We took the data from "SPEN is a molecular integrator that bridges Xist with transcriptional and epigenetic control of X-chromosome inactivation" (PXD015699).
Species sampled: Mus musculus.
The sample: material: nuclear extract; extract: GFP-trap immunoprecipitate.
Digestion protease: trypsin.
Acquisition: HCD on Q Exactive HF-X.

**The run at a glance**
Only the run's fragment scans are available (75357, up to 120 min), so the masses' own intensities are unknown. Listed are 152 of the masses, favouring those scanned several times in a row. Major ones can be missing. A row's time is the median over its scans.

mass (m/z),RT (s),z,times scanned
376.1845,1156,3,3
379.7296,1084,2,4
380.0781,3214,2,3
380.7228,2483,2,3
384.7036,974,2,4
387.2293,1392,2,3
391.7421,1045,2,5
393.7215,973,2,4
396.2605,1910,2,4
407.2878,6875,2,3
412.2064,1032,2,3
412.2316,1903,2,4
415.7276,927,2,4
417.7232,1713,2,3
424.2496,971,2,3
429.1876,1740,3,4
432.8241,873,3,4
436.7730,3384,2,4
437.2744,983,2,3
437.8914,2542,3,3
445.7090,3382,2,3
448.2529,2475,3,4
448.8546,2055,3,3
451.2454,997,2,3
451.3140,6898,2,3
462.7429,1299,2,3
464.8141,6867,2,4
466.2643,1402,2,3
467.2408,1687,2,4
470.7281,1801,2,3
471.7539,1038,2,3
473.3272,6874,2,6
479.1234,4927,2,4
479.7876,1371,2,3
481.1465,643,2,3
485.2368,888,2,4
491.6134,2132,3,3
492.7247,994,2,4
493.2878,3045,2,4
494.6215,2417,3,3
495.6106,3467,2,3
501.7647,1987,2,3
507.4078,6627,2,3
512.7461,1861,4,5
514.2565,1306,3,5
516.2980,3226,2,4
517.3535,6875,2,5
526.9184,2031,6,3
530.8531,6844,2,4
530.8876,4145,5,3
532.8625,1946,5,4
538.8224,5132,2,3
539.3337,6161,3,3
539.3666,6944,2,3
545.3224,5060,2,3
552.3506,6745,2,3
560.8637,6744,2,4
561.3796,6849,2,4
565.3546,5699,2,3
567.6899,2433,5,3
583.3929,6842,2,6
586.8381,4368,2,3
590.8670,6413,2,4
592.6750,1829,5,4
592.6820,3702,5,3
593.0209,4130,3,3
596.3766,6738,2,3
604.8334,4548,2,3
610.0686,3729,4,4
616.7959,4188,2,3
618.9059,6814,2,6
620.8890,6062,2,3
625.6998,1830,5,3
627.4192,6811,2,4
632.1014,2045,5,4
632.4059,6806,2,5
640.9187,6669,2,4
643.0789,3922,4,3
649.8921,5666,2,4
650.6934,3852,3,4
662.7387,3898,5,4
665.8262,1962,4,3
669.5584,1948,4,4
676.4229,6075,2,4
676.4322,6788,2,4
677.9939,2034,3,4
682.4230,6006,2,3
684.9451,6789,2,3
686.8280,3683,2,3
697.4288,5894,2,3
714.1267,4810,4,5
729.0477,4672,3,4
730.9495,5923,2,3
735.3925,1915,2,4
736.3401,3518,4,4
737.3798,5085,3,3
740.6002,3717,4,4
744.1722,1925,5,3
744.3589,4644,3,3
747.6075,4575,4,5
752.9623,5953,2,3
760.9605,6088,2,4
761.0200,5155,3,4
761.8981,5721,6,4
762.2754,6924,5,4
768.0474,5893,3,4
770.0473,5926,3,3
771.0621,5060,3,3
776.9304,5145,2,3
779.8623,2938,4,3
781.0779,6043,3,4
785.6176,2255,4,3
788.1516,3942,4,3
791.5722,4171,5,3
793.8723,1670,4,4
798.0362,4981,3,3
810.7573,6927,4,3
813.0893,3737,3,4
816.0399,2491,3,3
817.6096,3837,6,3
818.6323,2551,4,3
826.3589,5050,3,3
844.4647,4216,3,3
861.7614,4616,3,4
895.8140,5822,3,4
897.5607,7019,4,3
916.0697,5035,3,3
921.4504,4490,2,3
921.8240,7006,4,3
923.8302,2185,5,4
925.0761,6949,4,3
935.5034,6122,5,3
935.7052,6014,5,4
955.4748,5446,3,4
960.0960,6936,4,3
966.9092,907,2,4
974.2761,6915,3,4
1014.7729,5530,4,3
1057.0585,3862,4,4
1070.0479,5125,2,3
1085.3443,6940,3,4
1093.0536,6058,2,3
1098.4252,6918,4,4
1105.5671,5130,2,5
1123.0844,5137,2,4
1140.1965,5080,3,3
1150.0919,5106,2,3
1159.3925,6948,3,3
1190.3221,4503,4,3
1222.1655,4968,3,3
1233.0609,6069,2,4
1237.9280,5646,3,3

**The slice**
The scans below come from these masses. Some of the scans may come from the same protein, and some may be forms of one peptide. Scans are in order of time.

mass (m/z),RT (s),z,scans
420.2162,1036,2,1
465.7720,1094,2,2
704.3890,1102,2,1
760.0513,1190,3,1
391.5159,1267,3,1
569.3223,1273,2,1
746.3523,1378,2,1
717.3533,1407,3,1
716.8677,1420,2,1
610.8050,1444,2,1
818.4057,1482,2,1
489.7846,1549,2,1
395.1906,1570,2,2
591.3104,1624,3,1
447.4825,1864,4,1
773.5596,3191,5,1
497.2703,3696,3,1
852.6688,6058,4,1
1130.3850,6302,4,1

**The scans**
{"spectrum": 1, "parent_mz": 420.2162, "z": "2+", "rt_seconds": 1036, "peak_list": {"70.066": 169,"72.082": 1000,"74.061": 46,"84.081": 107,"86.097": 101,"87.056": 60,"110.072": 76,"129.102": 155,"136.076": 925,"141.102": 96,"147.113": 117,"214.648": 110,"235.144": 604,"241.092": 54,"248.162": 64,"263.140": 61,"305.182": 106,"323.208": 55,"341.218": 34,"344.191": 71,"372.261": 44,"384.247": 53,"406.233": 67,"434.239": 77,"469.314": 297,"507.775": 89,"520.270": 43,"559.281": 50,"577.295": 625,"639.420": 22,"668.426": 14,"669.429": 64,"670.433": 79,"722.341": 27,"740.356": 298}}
Peak identities: V immonium = 72.082 | T immonium = 74.061 | K-17 immonium = 84.081 | N immonium = 87.056 | y(1)-18 = 129.102 | Y immonium = 136.076 | y(1) = 147.113 | a(2) = 235.144 | y(2) = 248.162 | b(2) = 263.140 | y(3) = 305.182 | y(4) = 406.233 | y(5) = 520.270 | y(6)-18 = 559.281 | y(6) = 577.295 | y(7)-18 = 722.341 | y(7) = 740.356
Likeliest peptide: VYGNTGTK
Confidence: near certain
From: Pre-mRNA 3'-end-processing factor FIP1 (Fip1l1, Q9D824)

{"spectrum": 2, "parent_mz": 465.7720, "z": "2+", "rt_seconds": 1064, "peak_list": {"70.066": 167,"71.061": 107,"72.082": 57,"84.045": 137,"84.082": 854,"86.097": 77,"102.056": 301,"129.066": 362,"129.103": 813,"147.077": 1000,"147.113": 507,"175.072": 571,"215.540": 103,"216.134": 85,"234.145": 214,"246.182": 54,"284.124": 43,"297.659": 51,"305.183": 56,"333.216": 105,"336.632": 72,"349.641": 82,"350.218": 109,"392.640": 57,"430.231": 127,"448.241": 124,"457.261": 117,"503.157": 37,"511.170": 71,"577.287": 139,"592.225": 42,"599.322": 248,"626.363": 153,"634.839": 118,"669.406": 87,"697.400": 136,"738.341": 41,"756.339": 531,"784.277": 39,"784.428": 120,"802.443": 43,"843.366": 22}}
Peak identities: V immonium = 72.082 | E-18 immonium = 84.045 | K-17 immonium = 84.082 | L/I immonium = 86.097 | E immonium = 102.056 | y(1)-18 = 129.103 | y(1) = 147.113 | y(2)-18 = 216.134 | y(2) = 234.145 | y(3) = 305.183 | prec-17^2 = 457.261 | b(5) = 626.363 | a(6) = 669.406 | b(6) = 697.400 | b(7) = 784.428
Likeliest peptide: RVLEQASK
Confidence: toss-up

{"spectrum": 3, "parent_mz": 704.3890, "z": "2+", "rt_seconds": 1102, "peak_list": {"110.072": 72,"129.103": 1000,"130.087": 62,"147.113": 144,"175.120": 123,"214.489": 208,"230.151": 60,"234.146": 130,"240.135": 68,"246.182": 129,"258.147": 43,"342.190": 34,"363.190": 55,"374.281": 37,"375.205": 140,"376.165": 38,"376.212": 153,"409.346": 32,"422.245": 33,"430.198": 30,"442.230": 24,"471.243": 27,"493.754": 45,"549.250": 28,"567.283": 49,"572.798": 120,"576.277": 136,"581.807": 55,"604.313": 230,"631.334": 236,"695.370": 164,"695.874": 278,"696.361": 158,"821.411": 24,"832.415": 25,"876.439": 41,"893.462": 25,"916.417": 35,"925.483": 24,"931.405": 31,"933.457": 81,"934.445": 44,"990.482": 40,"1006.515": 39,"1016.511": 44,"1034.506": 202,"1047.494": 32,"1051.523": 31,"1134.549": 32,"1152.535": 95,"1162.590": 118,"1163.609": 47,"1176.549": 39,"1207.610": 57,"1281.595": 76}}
Peak identities: y(1)-18 = 129.103 | y(1)-17 = 130.087 | y(1) = 147.113 | y(2) = 246.182 | b(4) = 342.190 | y(3) = 374.281 | b(12)-18^2 = 572.798 | b(12)^2 = 581.807 | b(6) = 604.313 | b(13)^2 = 631.334 | prec-18^2 = 695.370 | prec-17^2 = 695.874 | b(9) = 876.439 | b(10)-17 = 916.417 | b(10) = 933.457 | a(11) = 1006.515 | b(11)-18 = 1016.511 | b(11) = 1034.506 | b(12) = 1162.590
Likeliest peptide: AGGRVYGNTGTKVK
Confidence: near certain
From: Pre-mRNA 3'-end-processing factor FIP1 (Fip1l1, Q9D824)
Looks chimeric with: KEGSDQTTSIESK [z=2] - y(2) = 234.146 | b(2) = 258.147 | y(3) = 363.190 | y(8) = 893.462 | b(10) = 1047.494 | y(11) = 1152.535 | b(11) = 1176.549

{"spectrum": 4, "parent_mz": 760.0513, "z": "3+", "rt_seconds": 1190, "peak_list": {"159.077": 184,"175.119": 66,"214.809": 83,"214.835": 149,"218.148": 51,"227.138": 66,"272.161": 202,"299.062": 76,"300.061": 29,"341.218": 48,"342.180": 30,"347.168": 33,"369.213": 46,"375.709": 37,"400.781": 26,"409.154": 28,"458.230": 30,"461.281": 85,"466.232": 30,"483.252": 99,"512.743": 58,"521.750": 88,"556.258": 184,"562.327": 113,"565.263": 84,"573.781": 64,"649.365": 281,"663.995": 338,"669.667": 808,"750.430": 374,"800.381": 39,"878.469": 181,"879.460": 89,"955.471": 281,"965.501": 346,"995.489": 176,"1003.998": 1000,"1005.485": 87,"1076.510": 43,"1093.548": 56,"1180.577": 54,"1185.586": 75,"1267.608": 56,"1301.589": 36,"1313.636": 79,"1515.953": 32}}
Peak identities: b(2) = 159.077 | b(3) = 272.161 | a(4) = 341.218 | b(4) = 369.213 | y(7)^2 = 375.709 | y(4) = 461.281 | y(9)^2 = 483.252 | y(5) = 562.327 | y(6) = 649.365 | y(19)^3 = 669.667 | y(8) = 878.469 | y(18)^2 = 955.471 | y(9) = 965.501 | y(19)-17^2 = 995.489 | y(19)^2 = 1003.998 | y(10) = 1093.548 | y(11) = 1180.577 | b(12) = 1185.586 | y(12) = 1267.608 | b(13) = 1313.636
Likeliest peptide: TGLPPSRNSTSSQSQTSTASRK
Confidence: near certain
From: Pre-mRNA 3'-end-processing factor FIP1 (Fip1l1, Q9D824)

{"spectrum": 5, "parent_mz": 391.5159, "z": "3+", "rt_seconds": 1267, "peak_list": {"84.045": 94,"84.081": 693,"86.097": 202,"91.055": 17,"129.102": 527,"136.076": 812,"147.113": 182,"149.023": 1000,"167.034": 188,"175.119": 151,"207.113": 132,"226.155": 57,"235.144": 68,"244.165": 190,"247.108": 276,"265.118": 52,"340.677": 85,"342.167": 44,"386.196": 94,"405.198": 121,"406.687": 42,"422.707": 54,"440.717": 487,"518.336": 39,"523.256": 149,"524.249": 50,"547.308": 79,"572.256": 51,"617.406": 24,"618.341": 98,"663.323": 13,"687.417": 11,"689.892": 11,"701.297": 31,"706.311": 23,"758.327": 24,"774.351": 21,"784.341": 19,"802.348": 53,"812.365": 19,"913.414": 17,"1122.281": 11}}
Peak identities: E-18 immonium = 84.045 | Y immonium = 136.076 | y(1) = 175.119 | a(2) = 265.118 | y(5)^2 = 340.677 | y(6)^2 = 405.198 | y(7)^2 = 440.717 | y(4) = 524.249 | y(5)-17 = 663.323 | b(6) = 706.311
Likeliest peptide: EYAERGYER
Confidence: near certain
From: Pre-mRNA 3'-end-processing factor FIP1 (Fip1l1, Q9D824)

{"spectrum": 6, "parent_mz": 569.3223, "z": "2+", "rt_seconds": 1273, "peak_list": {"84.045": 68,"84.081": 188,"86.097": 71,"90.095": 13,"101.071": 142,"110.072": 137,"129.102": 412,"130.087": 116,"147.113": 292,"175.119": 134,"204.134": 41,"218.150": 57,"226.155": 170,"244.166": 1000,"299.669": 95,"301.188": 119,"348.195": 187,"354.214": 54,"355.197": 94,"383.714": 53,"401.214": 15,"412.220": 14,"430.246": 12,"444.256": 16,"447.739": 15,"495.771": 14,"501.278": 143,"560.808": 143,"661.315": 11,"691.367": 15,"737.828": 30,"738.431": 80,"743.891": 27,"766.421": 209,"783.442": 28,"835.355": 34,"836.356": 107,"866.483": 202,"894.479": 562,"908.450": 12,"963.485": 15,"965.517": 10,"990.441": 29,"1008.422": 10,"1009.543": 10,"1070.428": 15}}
Peak identities: Q-17 immonium = 84.045 | K-17 immonium = 84.081 | L/I immonium = 86.097 | Q immonium = 101.071 | y(1)-18 = 129.102 | y(1)-17 = 130.087 | y(1) = 147.113 | y(2)-18 = 226.155 | y(2) = 244.166 | b(6)^2 = 299.669 | b(7)^2 = 348.195 | y(3)-18 = 354.214 | y(3)-17 = 355.197 | b(8)^2 = 383.714 | b(4) = 444.256 | b(9)^2 = 447.739 | b(5) = 501.278 | prec-17^2 = 560.808 | b(8) = 766.421 | a(9) = 866.483 | b(9) = 894.479
Likeliest peptide: RLSSGPPAQPK
Confidence: near certain
From: PHD finger protein 11 (Phf11, A6H5X4)

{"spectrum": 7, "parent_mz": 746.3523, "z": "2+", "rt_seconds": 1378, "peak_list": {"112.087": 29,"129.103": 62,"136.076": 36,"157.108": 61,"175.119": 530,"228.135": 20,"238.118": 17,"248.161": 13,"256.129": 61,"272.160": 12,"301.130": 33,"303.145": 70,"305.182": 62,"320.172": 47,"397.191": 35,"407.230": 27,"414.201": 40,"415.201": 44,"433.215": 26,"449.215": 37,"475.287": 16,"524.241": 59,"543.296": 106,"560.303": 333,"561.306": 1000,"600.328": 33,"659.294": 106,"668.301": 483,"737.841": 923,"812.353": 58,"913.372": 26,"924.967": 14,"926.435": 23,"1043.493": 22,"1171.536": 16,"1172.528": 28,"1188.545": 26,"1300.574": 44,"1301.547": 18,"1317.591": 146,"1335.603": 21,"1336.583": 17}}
Peak identities: R-17 immonium = 112.087 | Y immonium = 136.076 | y(1)-18 = 157.108 | y(1) = 175.119 | b(2)-17 = 303.145 | b(2) = 320.172 | b(3) = 449.215 | y(4) = 524.241 | b(10)^2 = 659.294 | prec-17^2 = 737.841 | b(6) = 812.353 | y(8) = 1043.493 | b(9)-17 = 1171.536 | y(9) = 1172.528 | b(9) = 1188.545 | b(10)-17 = 1300.574 | b(10) = 1317.591
Likeliest peptide: YREYAERGYER
Confidence: near certain
From: Pre-mRNA 3'-end-processing factor FIP1 (Fip1l1, Q9D824)

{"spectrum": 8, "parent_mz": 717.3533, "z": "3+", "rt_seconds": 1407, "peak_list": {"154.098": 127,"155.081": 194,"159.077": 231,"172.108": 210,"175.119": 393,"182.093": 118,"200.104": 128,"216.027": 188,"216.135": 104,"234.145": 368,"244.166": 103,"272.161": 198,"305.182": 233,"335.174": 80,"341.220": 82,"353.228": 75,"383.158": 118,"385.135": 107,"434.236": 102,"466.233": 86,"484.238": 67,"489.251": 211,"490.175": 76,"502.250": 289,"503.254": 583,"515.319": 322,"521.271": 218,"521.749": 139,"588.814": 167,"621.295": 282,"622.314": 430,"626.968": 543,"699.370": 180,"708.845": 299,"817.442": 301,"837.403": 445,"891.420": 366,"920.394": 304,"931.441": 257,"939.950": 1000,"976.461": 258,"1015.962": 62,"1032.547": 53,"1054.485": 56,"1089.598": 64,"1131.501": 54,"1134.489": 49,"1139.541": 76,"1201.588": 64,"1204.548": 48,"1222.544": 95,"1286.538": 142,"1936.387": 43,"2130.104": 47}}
Compared with scan 4, this peptide measures about 128.09 Da lighter. The peaks in common include that scan's b(2) and b(3). Moved by the same mass, divided by the ion's charge: scan 4's y(5) to 434.236 (y(4) here), y(6) to 521.271 (y(5) here), y(9) to 837.403 (y(8) here), y(18)^2 to 891.420 (y(17)^2 here), y(19)^2 to 939.950 (y(18)^2 here).
Peak identities: b(2) = 159.077 | y(1) = 175.119 | a(3) = 244.166 | b(3) = 272.161 | y(4) = 434.236 | y(5)-18 = 503.254 | y(5) = 521.271 | y(6) = 622.314 | y(18)^3 = 626.968 | y(8) = 837.403 | y(17)^2 = 891.420 | y(18)-17^2 = 931.441 | y(18)^2 = 939.950 | y(11) = 1139.541
Likeliest peptide: TGLPPSRNSTSSQSQTSTASR
Confidence: very likely
From: Pre-mRNA 3'-end-processing factor FIP1 (Fip1l1, Q9D824)

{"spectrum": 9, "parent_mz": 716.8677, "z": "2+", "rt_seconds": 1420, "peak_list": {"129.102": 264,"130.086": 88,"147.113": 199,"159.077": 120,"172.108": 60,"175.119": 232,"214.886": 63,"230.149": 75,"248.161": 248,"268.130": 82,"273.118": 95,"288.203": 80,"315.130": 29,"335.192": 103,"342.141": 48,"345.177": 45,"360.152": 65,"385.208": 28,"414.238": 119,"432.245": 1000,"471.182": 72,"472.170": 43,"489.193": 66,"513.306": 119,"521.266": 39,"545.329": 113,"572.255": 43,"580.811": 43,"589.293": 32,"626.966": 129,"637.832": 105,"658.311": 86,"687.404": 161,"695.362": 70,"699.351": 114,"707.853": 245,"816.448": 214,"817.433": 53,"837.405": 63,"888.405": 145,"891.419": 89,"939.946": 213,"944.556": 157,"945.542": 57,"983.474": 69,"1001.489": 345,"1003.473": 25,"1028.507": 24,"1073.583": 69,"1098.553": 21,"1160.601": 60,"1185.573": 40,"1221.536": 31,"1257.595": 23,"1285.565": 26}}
Peak identities: y(1)-18 = 129.102 | y(1)-17 = 130.086 | y(1) = 147.113 | b(2) = 159.077 | y(2)-18 = 230.149 | y(2) = 248.161 | b(3) = 273.118 | y(3) = 335.192 | b(4)-18 = 342.141 | internal-SEK = 345.177 | b(4) = 360.152 | internal-EAAL = 385.208 | y(4)-18 = 414.238 | y(4) = 432.245 | b(5)-18 = 471.182 | b(5)-17 = 472.170 | b(5) = 489.193 | y(5) = 545.329 | y(11)^2 = 580.811 | y(12)^2 = 637.832 | y(7) = 687.404 | y(8) = 816.448 | b(9) = 888.405 | b(10)-18 = 983.474 | b(10) = 1001.489 | y(10) = 1073.583 | b(12) = 1185.573
Likeliest peptide: TGNSEKEAALPSTK
Confidence: near certain
From: Pre-mRNA 3'-end-processing factor FIP1 (Fip1l1, Q9D824)

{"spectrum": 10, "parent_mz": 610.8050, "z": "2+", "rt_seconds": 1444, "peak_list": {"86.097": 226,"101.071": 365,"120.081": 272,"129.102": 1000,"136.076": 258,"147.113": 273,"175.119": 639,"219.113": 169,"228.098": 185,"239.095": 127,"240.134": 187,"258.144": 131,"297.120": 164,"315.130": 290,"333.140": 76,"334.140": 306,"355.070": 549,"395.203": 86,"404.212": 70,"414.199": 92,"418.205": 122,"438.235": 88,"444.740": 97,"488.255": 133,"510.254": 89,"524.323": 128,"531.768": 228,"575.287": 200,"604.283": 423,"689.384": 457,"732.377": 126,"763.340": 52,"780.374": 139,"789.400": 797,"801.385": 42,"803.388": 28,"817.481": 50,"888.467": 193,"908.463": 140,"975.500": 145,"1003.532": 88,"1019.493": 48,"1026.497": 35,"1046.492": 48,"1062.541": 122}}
Peak identities: Q immonium = 101.071 | y(1) = 175.119 | b(3)-18 = 228.098 | b(4)-18 = 315.130 | b(4) = 333.140 | y(6)^2 = 395.203 | b(5)-18 = 414.199 | y(3) = 418.205 | y(7)^2 = 444.740 | y(8)^2 = 488.255 | y(9)^2 = 531.768 | y(10)^2 = 575.287 | y(4) = 604.283 | y(5) = 732.377 | y(6) = 789.400 | y(7) = 888.467 | y(8) = 975.500 | b(10) = 1046.492 | y(9) = 1062.541
Likeliest peptide: ASSSVGKWQDR
Confidence: near certain
From: Pre-mRNA 3'-end-processing factor FIP1 (Fip1l1, Q9D824)

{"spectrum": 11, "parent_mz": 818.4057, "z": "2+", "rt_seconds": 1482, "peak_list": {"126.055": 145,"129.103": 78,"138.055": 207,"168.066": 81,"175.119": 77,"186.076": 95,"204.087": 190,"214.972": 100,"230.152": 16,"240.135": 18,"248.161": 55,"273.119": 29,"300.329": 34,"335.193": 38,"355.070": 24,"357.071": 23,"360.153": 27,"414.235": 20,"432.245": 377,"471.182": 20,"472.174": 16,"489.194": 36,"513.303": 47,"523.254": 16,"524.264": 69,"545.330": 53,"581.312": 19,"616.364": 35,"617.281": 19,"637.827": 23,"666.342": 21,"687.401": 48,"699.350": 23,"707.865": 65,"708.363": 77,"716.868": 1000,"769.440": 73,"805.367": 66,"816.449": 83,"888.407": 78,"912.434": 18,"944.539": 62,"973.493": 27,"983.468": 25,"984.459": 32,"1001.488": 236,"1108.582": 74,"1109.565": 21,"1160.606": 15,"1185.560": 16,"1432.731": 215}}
Peak identities: y(1)-18 = 129.103 | oxonium HexNAc fragment = 138.055 | oxonium HexNAc-2H2O = 168.066 | oxonium HexNAc-H2O = 186.076 | oxonium HexNAc = 204.087 | y(2)-18 = 230.152 | y(2) = 248.161 | b(3) = 273.119 | y(3) = 335.193 | b(4) = 360.153 | y(4)-18 = 414.235 | y(4) = 432.245 | b(5)-18 = 471.182 | b(5)-17 = 472.174 | b(5) = 489.194 | y(5) = 545.330 | y(6) = 616.364 | b(6) = 617.281 | y(12)^2 = 637.827 | y(13)^2 = 666.342 | y(7) = 687.401 | Y0^2 = 716.868 | y(8) = 816.449 | b(9) = 888.407 | y(9) = 944.539 | a(10) = 973.493 | b(10)-18 = 983.468 | b(10)-17 = 984.459 | b(10) = 1001.488 | y(11) = 1160.606 | b(12) = 1185.560 | Y0 = 1432.731
Likeliest peptide: TGNSEKEAALPSTK with O-linked sugar of composition HexNAc1 (+203.079 Da); the site is not settled
Confidence: very likely
From: Pre-mRNA 3'-end-processing factor FIP1 (Fip1l1, Q9D824)

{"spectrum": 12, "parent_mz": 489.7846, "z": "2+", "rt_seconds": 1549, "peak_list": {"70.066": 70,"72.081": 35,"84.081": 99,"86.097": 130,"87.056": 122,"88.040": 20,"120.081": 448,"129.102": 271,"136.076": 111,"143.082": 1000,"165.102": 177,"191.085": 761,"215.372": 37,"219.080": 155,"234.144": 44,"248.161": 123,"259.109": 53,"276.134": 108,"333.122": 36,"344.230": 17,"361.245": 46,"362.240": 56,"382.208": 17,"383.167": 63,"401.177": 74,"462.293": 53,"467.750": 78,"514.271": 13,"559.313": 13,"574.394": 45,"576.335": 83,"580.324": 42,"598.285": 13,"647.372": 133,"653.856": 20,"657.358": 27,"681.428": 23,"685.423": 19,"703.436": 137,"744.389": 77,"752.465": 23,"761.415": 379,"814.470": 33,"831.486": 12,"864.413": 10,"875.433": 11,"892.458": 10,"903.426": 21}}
Peak identities: V immonium = 72.081 | K-17 immonium = 84.081 | L/I immonium = 86.097 | F immonium = 120.081 | y(1)-18 = 129.102 | y(2) = 234.144 | b(2)-17 = 259.109 | b(2) = 276.134 | y(3)-18 = 344.230 | y(3) = 362.240 | y(5) = 574.394 | y(6)-18 = 685.423 | y(6) = 703.436 | y(7)-17 = 814.470 | y(7) = 831.486
Likeliest peptide: FQEVIKSK
Confidence: near certain
From: PHD finger protein 11 (Phf11, A6H5X4)

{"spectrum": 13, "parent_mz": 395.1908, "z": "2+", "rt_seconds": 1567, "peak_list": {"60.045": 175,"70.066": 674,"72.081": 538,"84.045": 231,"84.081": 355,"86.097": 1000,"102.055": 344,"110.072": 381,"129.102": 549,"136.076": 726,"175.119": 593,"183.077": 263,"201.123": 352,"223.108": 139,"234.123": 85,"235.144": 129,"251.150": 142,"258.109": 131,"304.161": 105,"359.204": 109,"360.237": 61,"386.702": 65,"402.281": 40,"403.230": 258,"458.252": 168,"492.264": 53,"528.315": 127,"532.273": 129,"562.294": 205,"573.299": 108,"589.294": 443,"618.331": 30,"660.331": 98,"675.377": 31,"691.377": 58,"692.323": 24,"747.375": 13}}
Peak identities: S immonium = 60.045 | V immonium = 72.081 | E-18 immonium = 84.045 | a(1) = 102.055 | y(1) = 175.119 | b(2)-18 = 183.077 | b(3) = 258.109 | y(2) = 304.161 | y(3) = 403.230 | y(4) = 532.273 | y(5) = 589.294 | y(6) = 660.331
Likeliest peptide: (ac)-SAGEVER
Confidence: near certain
From: Pre-mRNA 3'-end-processing factor FIP1 (Fip1l1, Q9D824)

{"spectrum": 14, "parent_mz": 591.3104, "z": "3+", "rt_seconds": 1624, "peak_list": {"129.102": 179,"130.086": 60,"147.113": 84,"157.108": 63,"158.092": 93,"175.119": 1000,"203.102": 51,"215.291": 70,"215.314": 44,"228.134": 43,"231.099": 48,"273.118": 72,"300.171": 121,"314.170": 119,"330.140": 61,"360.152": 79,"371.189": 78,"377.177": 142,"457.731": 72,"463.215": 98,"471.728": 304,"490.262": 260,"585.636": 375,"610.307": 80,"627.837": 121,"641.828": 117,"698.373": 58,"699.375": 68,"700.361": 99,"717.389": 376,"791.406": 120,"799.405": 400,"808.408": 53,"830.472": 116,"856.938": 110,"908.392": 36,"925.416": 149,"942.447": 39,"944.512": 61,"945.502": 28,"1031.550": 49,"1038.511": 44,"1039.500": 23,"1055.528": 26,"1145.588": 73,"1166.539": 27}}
Peak identities: b(2)^2 = 157.108 | y(1)-17 = 158.092 | y(1) = 175.119 | internal-NI = 228.134 | y(2)-17 = 273.118 | b(5)^2 = 314.170 | y(3)-17 = 360.152 | b(6)^2 = 371.189 | y(3) = 377.177 | b(8)-17^2 = 463.215 | b(8)^2 = 471.728 | y(4) = 490.262 | prec-17^3 = 585.636 | b(5)-17 = 610.307 | b(11)^2 = 641.828 | b(12)^2 = 698.373 | y(6)-18 = 699.375 | y(6)-17 = 700.361 | y(6) = 717.389 | b(14)^2 = 799.405 | y(14)^2 = 808.408 | y(7) = 830.472 | b(8)-17 = 925.416 | b(8) = 942.447 | y(8) = 944.512 | y(9) = 1031.550 | b(9)-17 = 1038.511 | b(9) = 1055.528 | y(10) = 1145.588
Likeliest peptide: RRANENSNIQVLSDR
Confidence: near certain
From: Pre-mRNA 3'-end-processing factor FIP1 (Fip1l1, Q9D824)

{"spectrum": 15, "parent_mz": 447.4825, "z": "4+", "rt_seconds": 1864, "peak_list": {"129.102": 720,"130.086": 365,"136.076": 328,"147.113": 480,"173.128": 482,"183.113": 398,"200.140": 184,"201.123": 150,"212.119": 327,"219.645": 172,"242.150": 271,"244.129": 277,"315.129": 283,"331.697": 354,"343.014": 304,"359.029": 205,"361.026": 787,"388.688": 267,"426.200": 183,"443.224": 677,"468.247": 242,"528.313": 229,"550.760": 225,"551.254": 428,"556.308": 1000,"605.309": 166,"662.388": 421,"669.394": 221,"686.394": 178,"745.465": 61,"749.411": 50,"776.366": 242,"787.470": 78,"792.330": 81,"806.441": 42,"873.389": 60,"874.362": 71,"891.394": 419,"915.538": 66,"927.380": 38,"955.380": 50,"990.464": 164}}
Peak identities: y(1)-18 = 129.102 | y(1)-17 = 130.086 | Y immonium = 136.076 | y(1) = 147.113 | internal-LQ = 242.150 | b(2) = 244.129 | internal-DQA = 315.129 | y(7)^2 = 388.688 | b(4)-17 = 426.200 | b(4) = 443.224 | y(4) = 468.247 | a(5) = 528.313 | y(10)-18^2 = 550.760 | y(10)-17^2 = 551.254 | b(5) = 556.308 | y(5) = 605.309 | b(6) = 669.394 | y(7) = 776.366 | y(8)-18 = 873.389 | y(8)-17 = 874.362 | y(8) = 891.394 | y(9) = 990.464
Likeliest peptide: KDQAILQVDGNHGTYK
Confidence: near certain
From: PHD finger protein 11 (Phf11, A6H5X4)

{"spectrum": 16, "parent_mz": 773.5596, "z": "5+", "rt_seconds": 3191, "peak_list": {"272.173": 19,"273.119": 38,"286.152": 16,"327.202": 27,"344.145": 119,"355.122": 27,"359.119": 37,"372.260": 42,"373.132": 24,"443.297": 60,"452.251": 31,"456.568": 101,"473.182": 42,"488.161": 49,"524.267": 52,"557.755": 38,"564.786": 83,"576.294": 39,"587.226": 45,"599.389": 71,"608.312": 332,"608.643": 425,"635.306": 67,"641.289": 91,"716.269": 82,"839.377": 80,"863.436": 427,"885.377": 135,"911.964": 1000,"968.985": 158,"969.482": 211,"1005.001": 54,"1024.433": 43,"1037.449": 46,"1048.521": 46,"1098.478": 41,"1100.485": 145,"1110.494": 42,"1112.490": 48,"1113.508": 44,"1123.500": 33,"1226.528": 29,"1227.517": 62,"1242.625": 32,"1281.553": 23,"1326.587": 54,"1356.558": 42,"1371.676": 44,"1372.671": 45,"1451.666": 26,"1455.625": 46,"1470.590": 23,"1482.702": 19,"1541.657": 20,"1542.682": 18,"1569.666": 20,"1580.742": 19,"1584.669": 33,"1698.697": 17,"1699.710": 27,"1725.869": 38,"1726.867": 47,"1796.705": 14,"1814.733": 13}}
Peak identities: internal-NAS = 273.119 | internal-ER = 286.152 | b(3) = 344.145 | internal-ENE-18 = 355.122 | internal-DEN = 359.119 | y(3) = 372.260 | internal-ENE = 373.132 | y(4) = 443.297 | internal-PPSGI = 452.251 | internal-DENE = 488.161 | b(5) = 587.226 | y(6) = 599.389 | y(18)^3 = 608.312 | y(18)^3 isotope = 608.643 | b(6) = 716.269 | y(17)^2 = 863.436 | b(15)^2 = 885.377 | y(18)^2 = 911.964 | y(19)^2 = 968.985 | y(19)^2 isotope = 969.482 | b(9) = 1100.485 | y(12) = 1242.625 | b(11) = 1326.587 | y(13) = 1371.676 | y(13) isotope = 1372.671 | b(12) = 1455.625 | b(13) = 1584.669 | b(14) = 1698.697 | b(14) isotope = 1699.710 | y(17) = 1725.869 | y(17) isotope = 1726.867
Likeliest peptide: DLDENEVERPEEENASANPPSGIEEEAAENGVAKPK
Confidence: near certain
From: Pre-mRNA 3'-end-processing factor FIP1 (Fip1l1, Q9D824)

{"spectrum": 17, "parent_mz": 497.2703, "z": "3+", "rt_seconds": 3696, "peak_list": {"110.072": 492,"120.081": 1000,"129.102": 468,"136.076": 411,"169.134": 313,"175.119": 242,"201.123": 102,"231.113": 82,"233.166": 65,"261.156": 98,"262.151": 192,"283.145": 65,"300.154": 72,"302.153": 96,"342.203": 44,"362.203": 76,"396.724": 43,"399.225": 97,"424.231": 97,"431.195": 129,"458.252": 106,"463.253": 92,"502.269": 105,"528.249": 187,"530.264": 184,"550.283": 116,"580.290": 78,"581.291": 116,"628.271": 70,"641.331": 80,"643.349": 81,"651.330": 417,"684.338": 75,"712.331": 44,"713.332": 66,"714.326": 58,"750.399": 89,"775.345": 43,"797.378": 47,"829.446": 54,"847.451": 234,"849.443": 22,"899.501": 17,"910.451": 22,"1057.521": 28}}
Peak identities: y(1)-18 = 129.102 | y(2) = 261.156 | internal-GLE = 300.154 | b(3) = 302.153 | internal-LEV = 342.203 | y(3) = 362.203 | internal-GLEV = 399.225 | y(8)^2 = 424.231 | b(4) = 431.195 | y(4) = 463.253 | a(5) = 502.269 | b(5) = 530.264 | y(5) = 550.283 | b(6) = 643.349 | y(6) = 651.330 | y(7) = 750.399 | y(8)-18 = 829.446 | y(8) = 847.451
Likeliest peptide: MGLEVIPVTSTTNK
Confidence: near certain
From: Pre-mRNA 3'-end-processing factor FIP1 (Fip1l1, Q9D824)

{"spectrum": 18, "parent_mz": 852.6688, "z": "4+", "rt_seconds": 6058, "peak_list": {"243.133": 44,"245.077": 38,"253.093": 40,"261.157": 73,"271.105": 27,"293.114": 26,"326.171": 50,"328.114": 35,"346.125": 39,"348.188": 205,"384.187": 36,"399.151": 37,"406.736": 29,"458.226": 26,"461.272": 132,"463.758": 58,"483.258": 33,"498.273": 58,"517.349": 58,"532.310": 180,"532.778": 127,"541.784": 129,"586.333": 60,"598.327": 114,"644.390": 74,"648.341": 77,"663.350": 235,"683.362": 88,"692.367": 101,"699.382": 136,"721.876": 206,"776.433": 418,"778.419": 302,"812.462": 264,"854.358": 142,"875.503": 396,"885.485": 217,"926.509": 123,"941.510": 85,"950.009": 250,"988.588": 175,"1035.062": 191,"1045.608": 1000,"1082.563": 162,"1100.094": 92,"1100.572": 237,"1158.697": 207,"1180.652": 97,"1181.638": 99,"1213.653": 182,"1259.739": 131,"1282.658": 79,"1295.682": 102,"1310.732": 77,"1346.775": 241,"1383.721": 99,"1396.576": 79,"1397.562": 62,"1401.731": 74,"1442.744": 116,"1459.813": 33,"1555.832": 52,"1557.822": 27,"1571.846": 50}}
Peak identities: internal-DET-18 = 328.114 | internal-DET = 346.125 | y(4) = 517.349 | y(11)^2 = 648.341 | y(12)^2 = 721.876 | y(13)^2 = 778.419 | y(15)^2 = 885.485 | y(16)^2 = 950.009 | y(18)^2 = 1035.062 | y(10) = 1180.652 | y(11) = 1295.682 | b(13) = 1396.576 | y(12) = 1442.744 | y(13) = 1555.832
Likeliest peptide: LVDETASESDYEGIETLLFDCGLFKDTLRK
Confidence: very likely
From: PHD finger protein 11 (Phf11, A6H5X4)

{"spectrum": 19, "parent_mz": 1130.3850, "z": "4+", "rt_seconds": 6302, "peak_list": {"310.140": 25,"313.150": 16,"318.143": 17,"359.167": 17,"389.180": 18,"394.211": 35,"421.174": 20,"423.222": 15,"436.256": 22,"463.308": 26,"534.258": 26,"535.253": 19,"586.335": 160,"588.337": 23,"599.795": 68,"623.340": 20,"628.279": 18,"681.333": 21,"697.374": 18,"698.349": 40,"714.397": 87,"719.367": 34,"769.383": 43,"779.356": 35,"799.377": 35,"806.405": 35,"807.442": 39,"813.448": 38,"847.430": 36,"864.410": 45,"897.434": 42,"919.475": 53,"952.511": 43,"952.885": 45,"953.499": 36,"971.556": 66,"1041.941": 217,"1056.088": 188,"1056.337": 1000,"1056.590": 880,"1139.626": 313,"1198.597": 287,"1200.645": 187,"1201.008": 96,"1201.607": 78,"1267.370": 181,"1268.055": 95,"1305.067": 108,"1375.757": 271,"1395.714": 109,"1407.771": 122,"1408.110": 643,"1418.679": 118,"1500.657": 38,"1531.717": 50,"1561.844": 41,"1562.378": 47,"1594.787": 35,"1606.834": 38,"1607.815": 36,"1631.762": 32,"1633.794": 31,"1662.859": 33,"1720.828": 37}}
Peak identities: no assignments
Likeliest peptide: unassigned

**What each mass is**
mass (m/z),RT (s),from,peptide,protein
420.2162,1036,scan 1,VYGNTGTK,Fip1l1
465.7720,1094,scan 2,RVLEQASK (uncertain),-
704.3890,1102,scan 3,AGGRVYGNTGTKVK,Fip1l1
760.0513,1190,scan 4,TGLPPSRNSTSSQSQTSTASRK,Fip1l1
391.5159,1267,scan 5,EYAERGYER,Fip1l1
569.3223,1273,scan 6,RLSSGPPAQPK,Phf11
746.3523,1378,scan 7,YREYAERGYER,Fip1l1
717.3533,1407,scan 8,TGLPPSRNSTSSQSQTSTASR,Fip1l1
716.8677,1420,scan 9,TGNSEKEAALPSTK,Fip1l1
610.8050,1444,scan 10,ASSSVGKWQDR,Fip1l1
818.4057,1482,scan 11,TGNSEKEAALPSTK with O-linked sugar of composition HexNAc1 (+203.079 Da) (unlocalised),Fip1l1
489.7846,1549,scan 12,FQEVIKSK,Phf11
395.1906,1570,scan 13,(ac)-SAGEVER,Fip1l1
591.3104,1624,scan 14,RRANENSNIQVLSDR,Fip1l1
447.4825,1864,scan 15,KDQAILQVDGNHGTYK,Phf11
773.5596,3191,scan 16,DLDENEVERPEEENASANPPSGIEEEAAENGVAKPK,Fip1l1
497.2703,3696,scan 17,MGLEVIPVTSTTNK,Fip1l1
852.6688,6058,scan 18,LVDETASESDYEGIETLLFDCGLFKDTLRK,Phf11
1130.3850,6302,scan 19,unassigned,-

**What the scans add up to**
- Scans 1, 3, 4, 5, 7, 8, 9, 10, 11, 13, 14, 16 and 17: 12 peptides of Pre-mRNA 3'-end-processing factor FIP1 (Fip1l1, Q9D824). These scans cover residues 2-8, 41-76, 123-136, 196-209, 217-230, 242-274, 306-320 and 494-504 of its 581 residues.
- Scans 6, 12, 15 and 18: 4 peptides of PHD finger protein 11 (Phf11, A6H5X4). These scans cover residues 121-136, 167-177 and 232-269 of its 337 residues.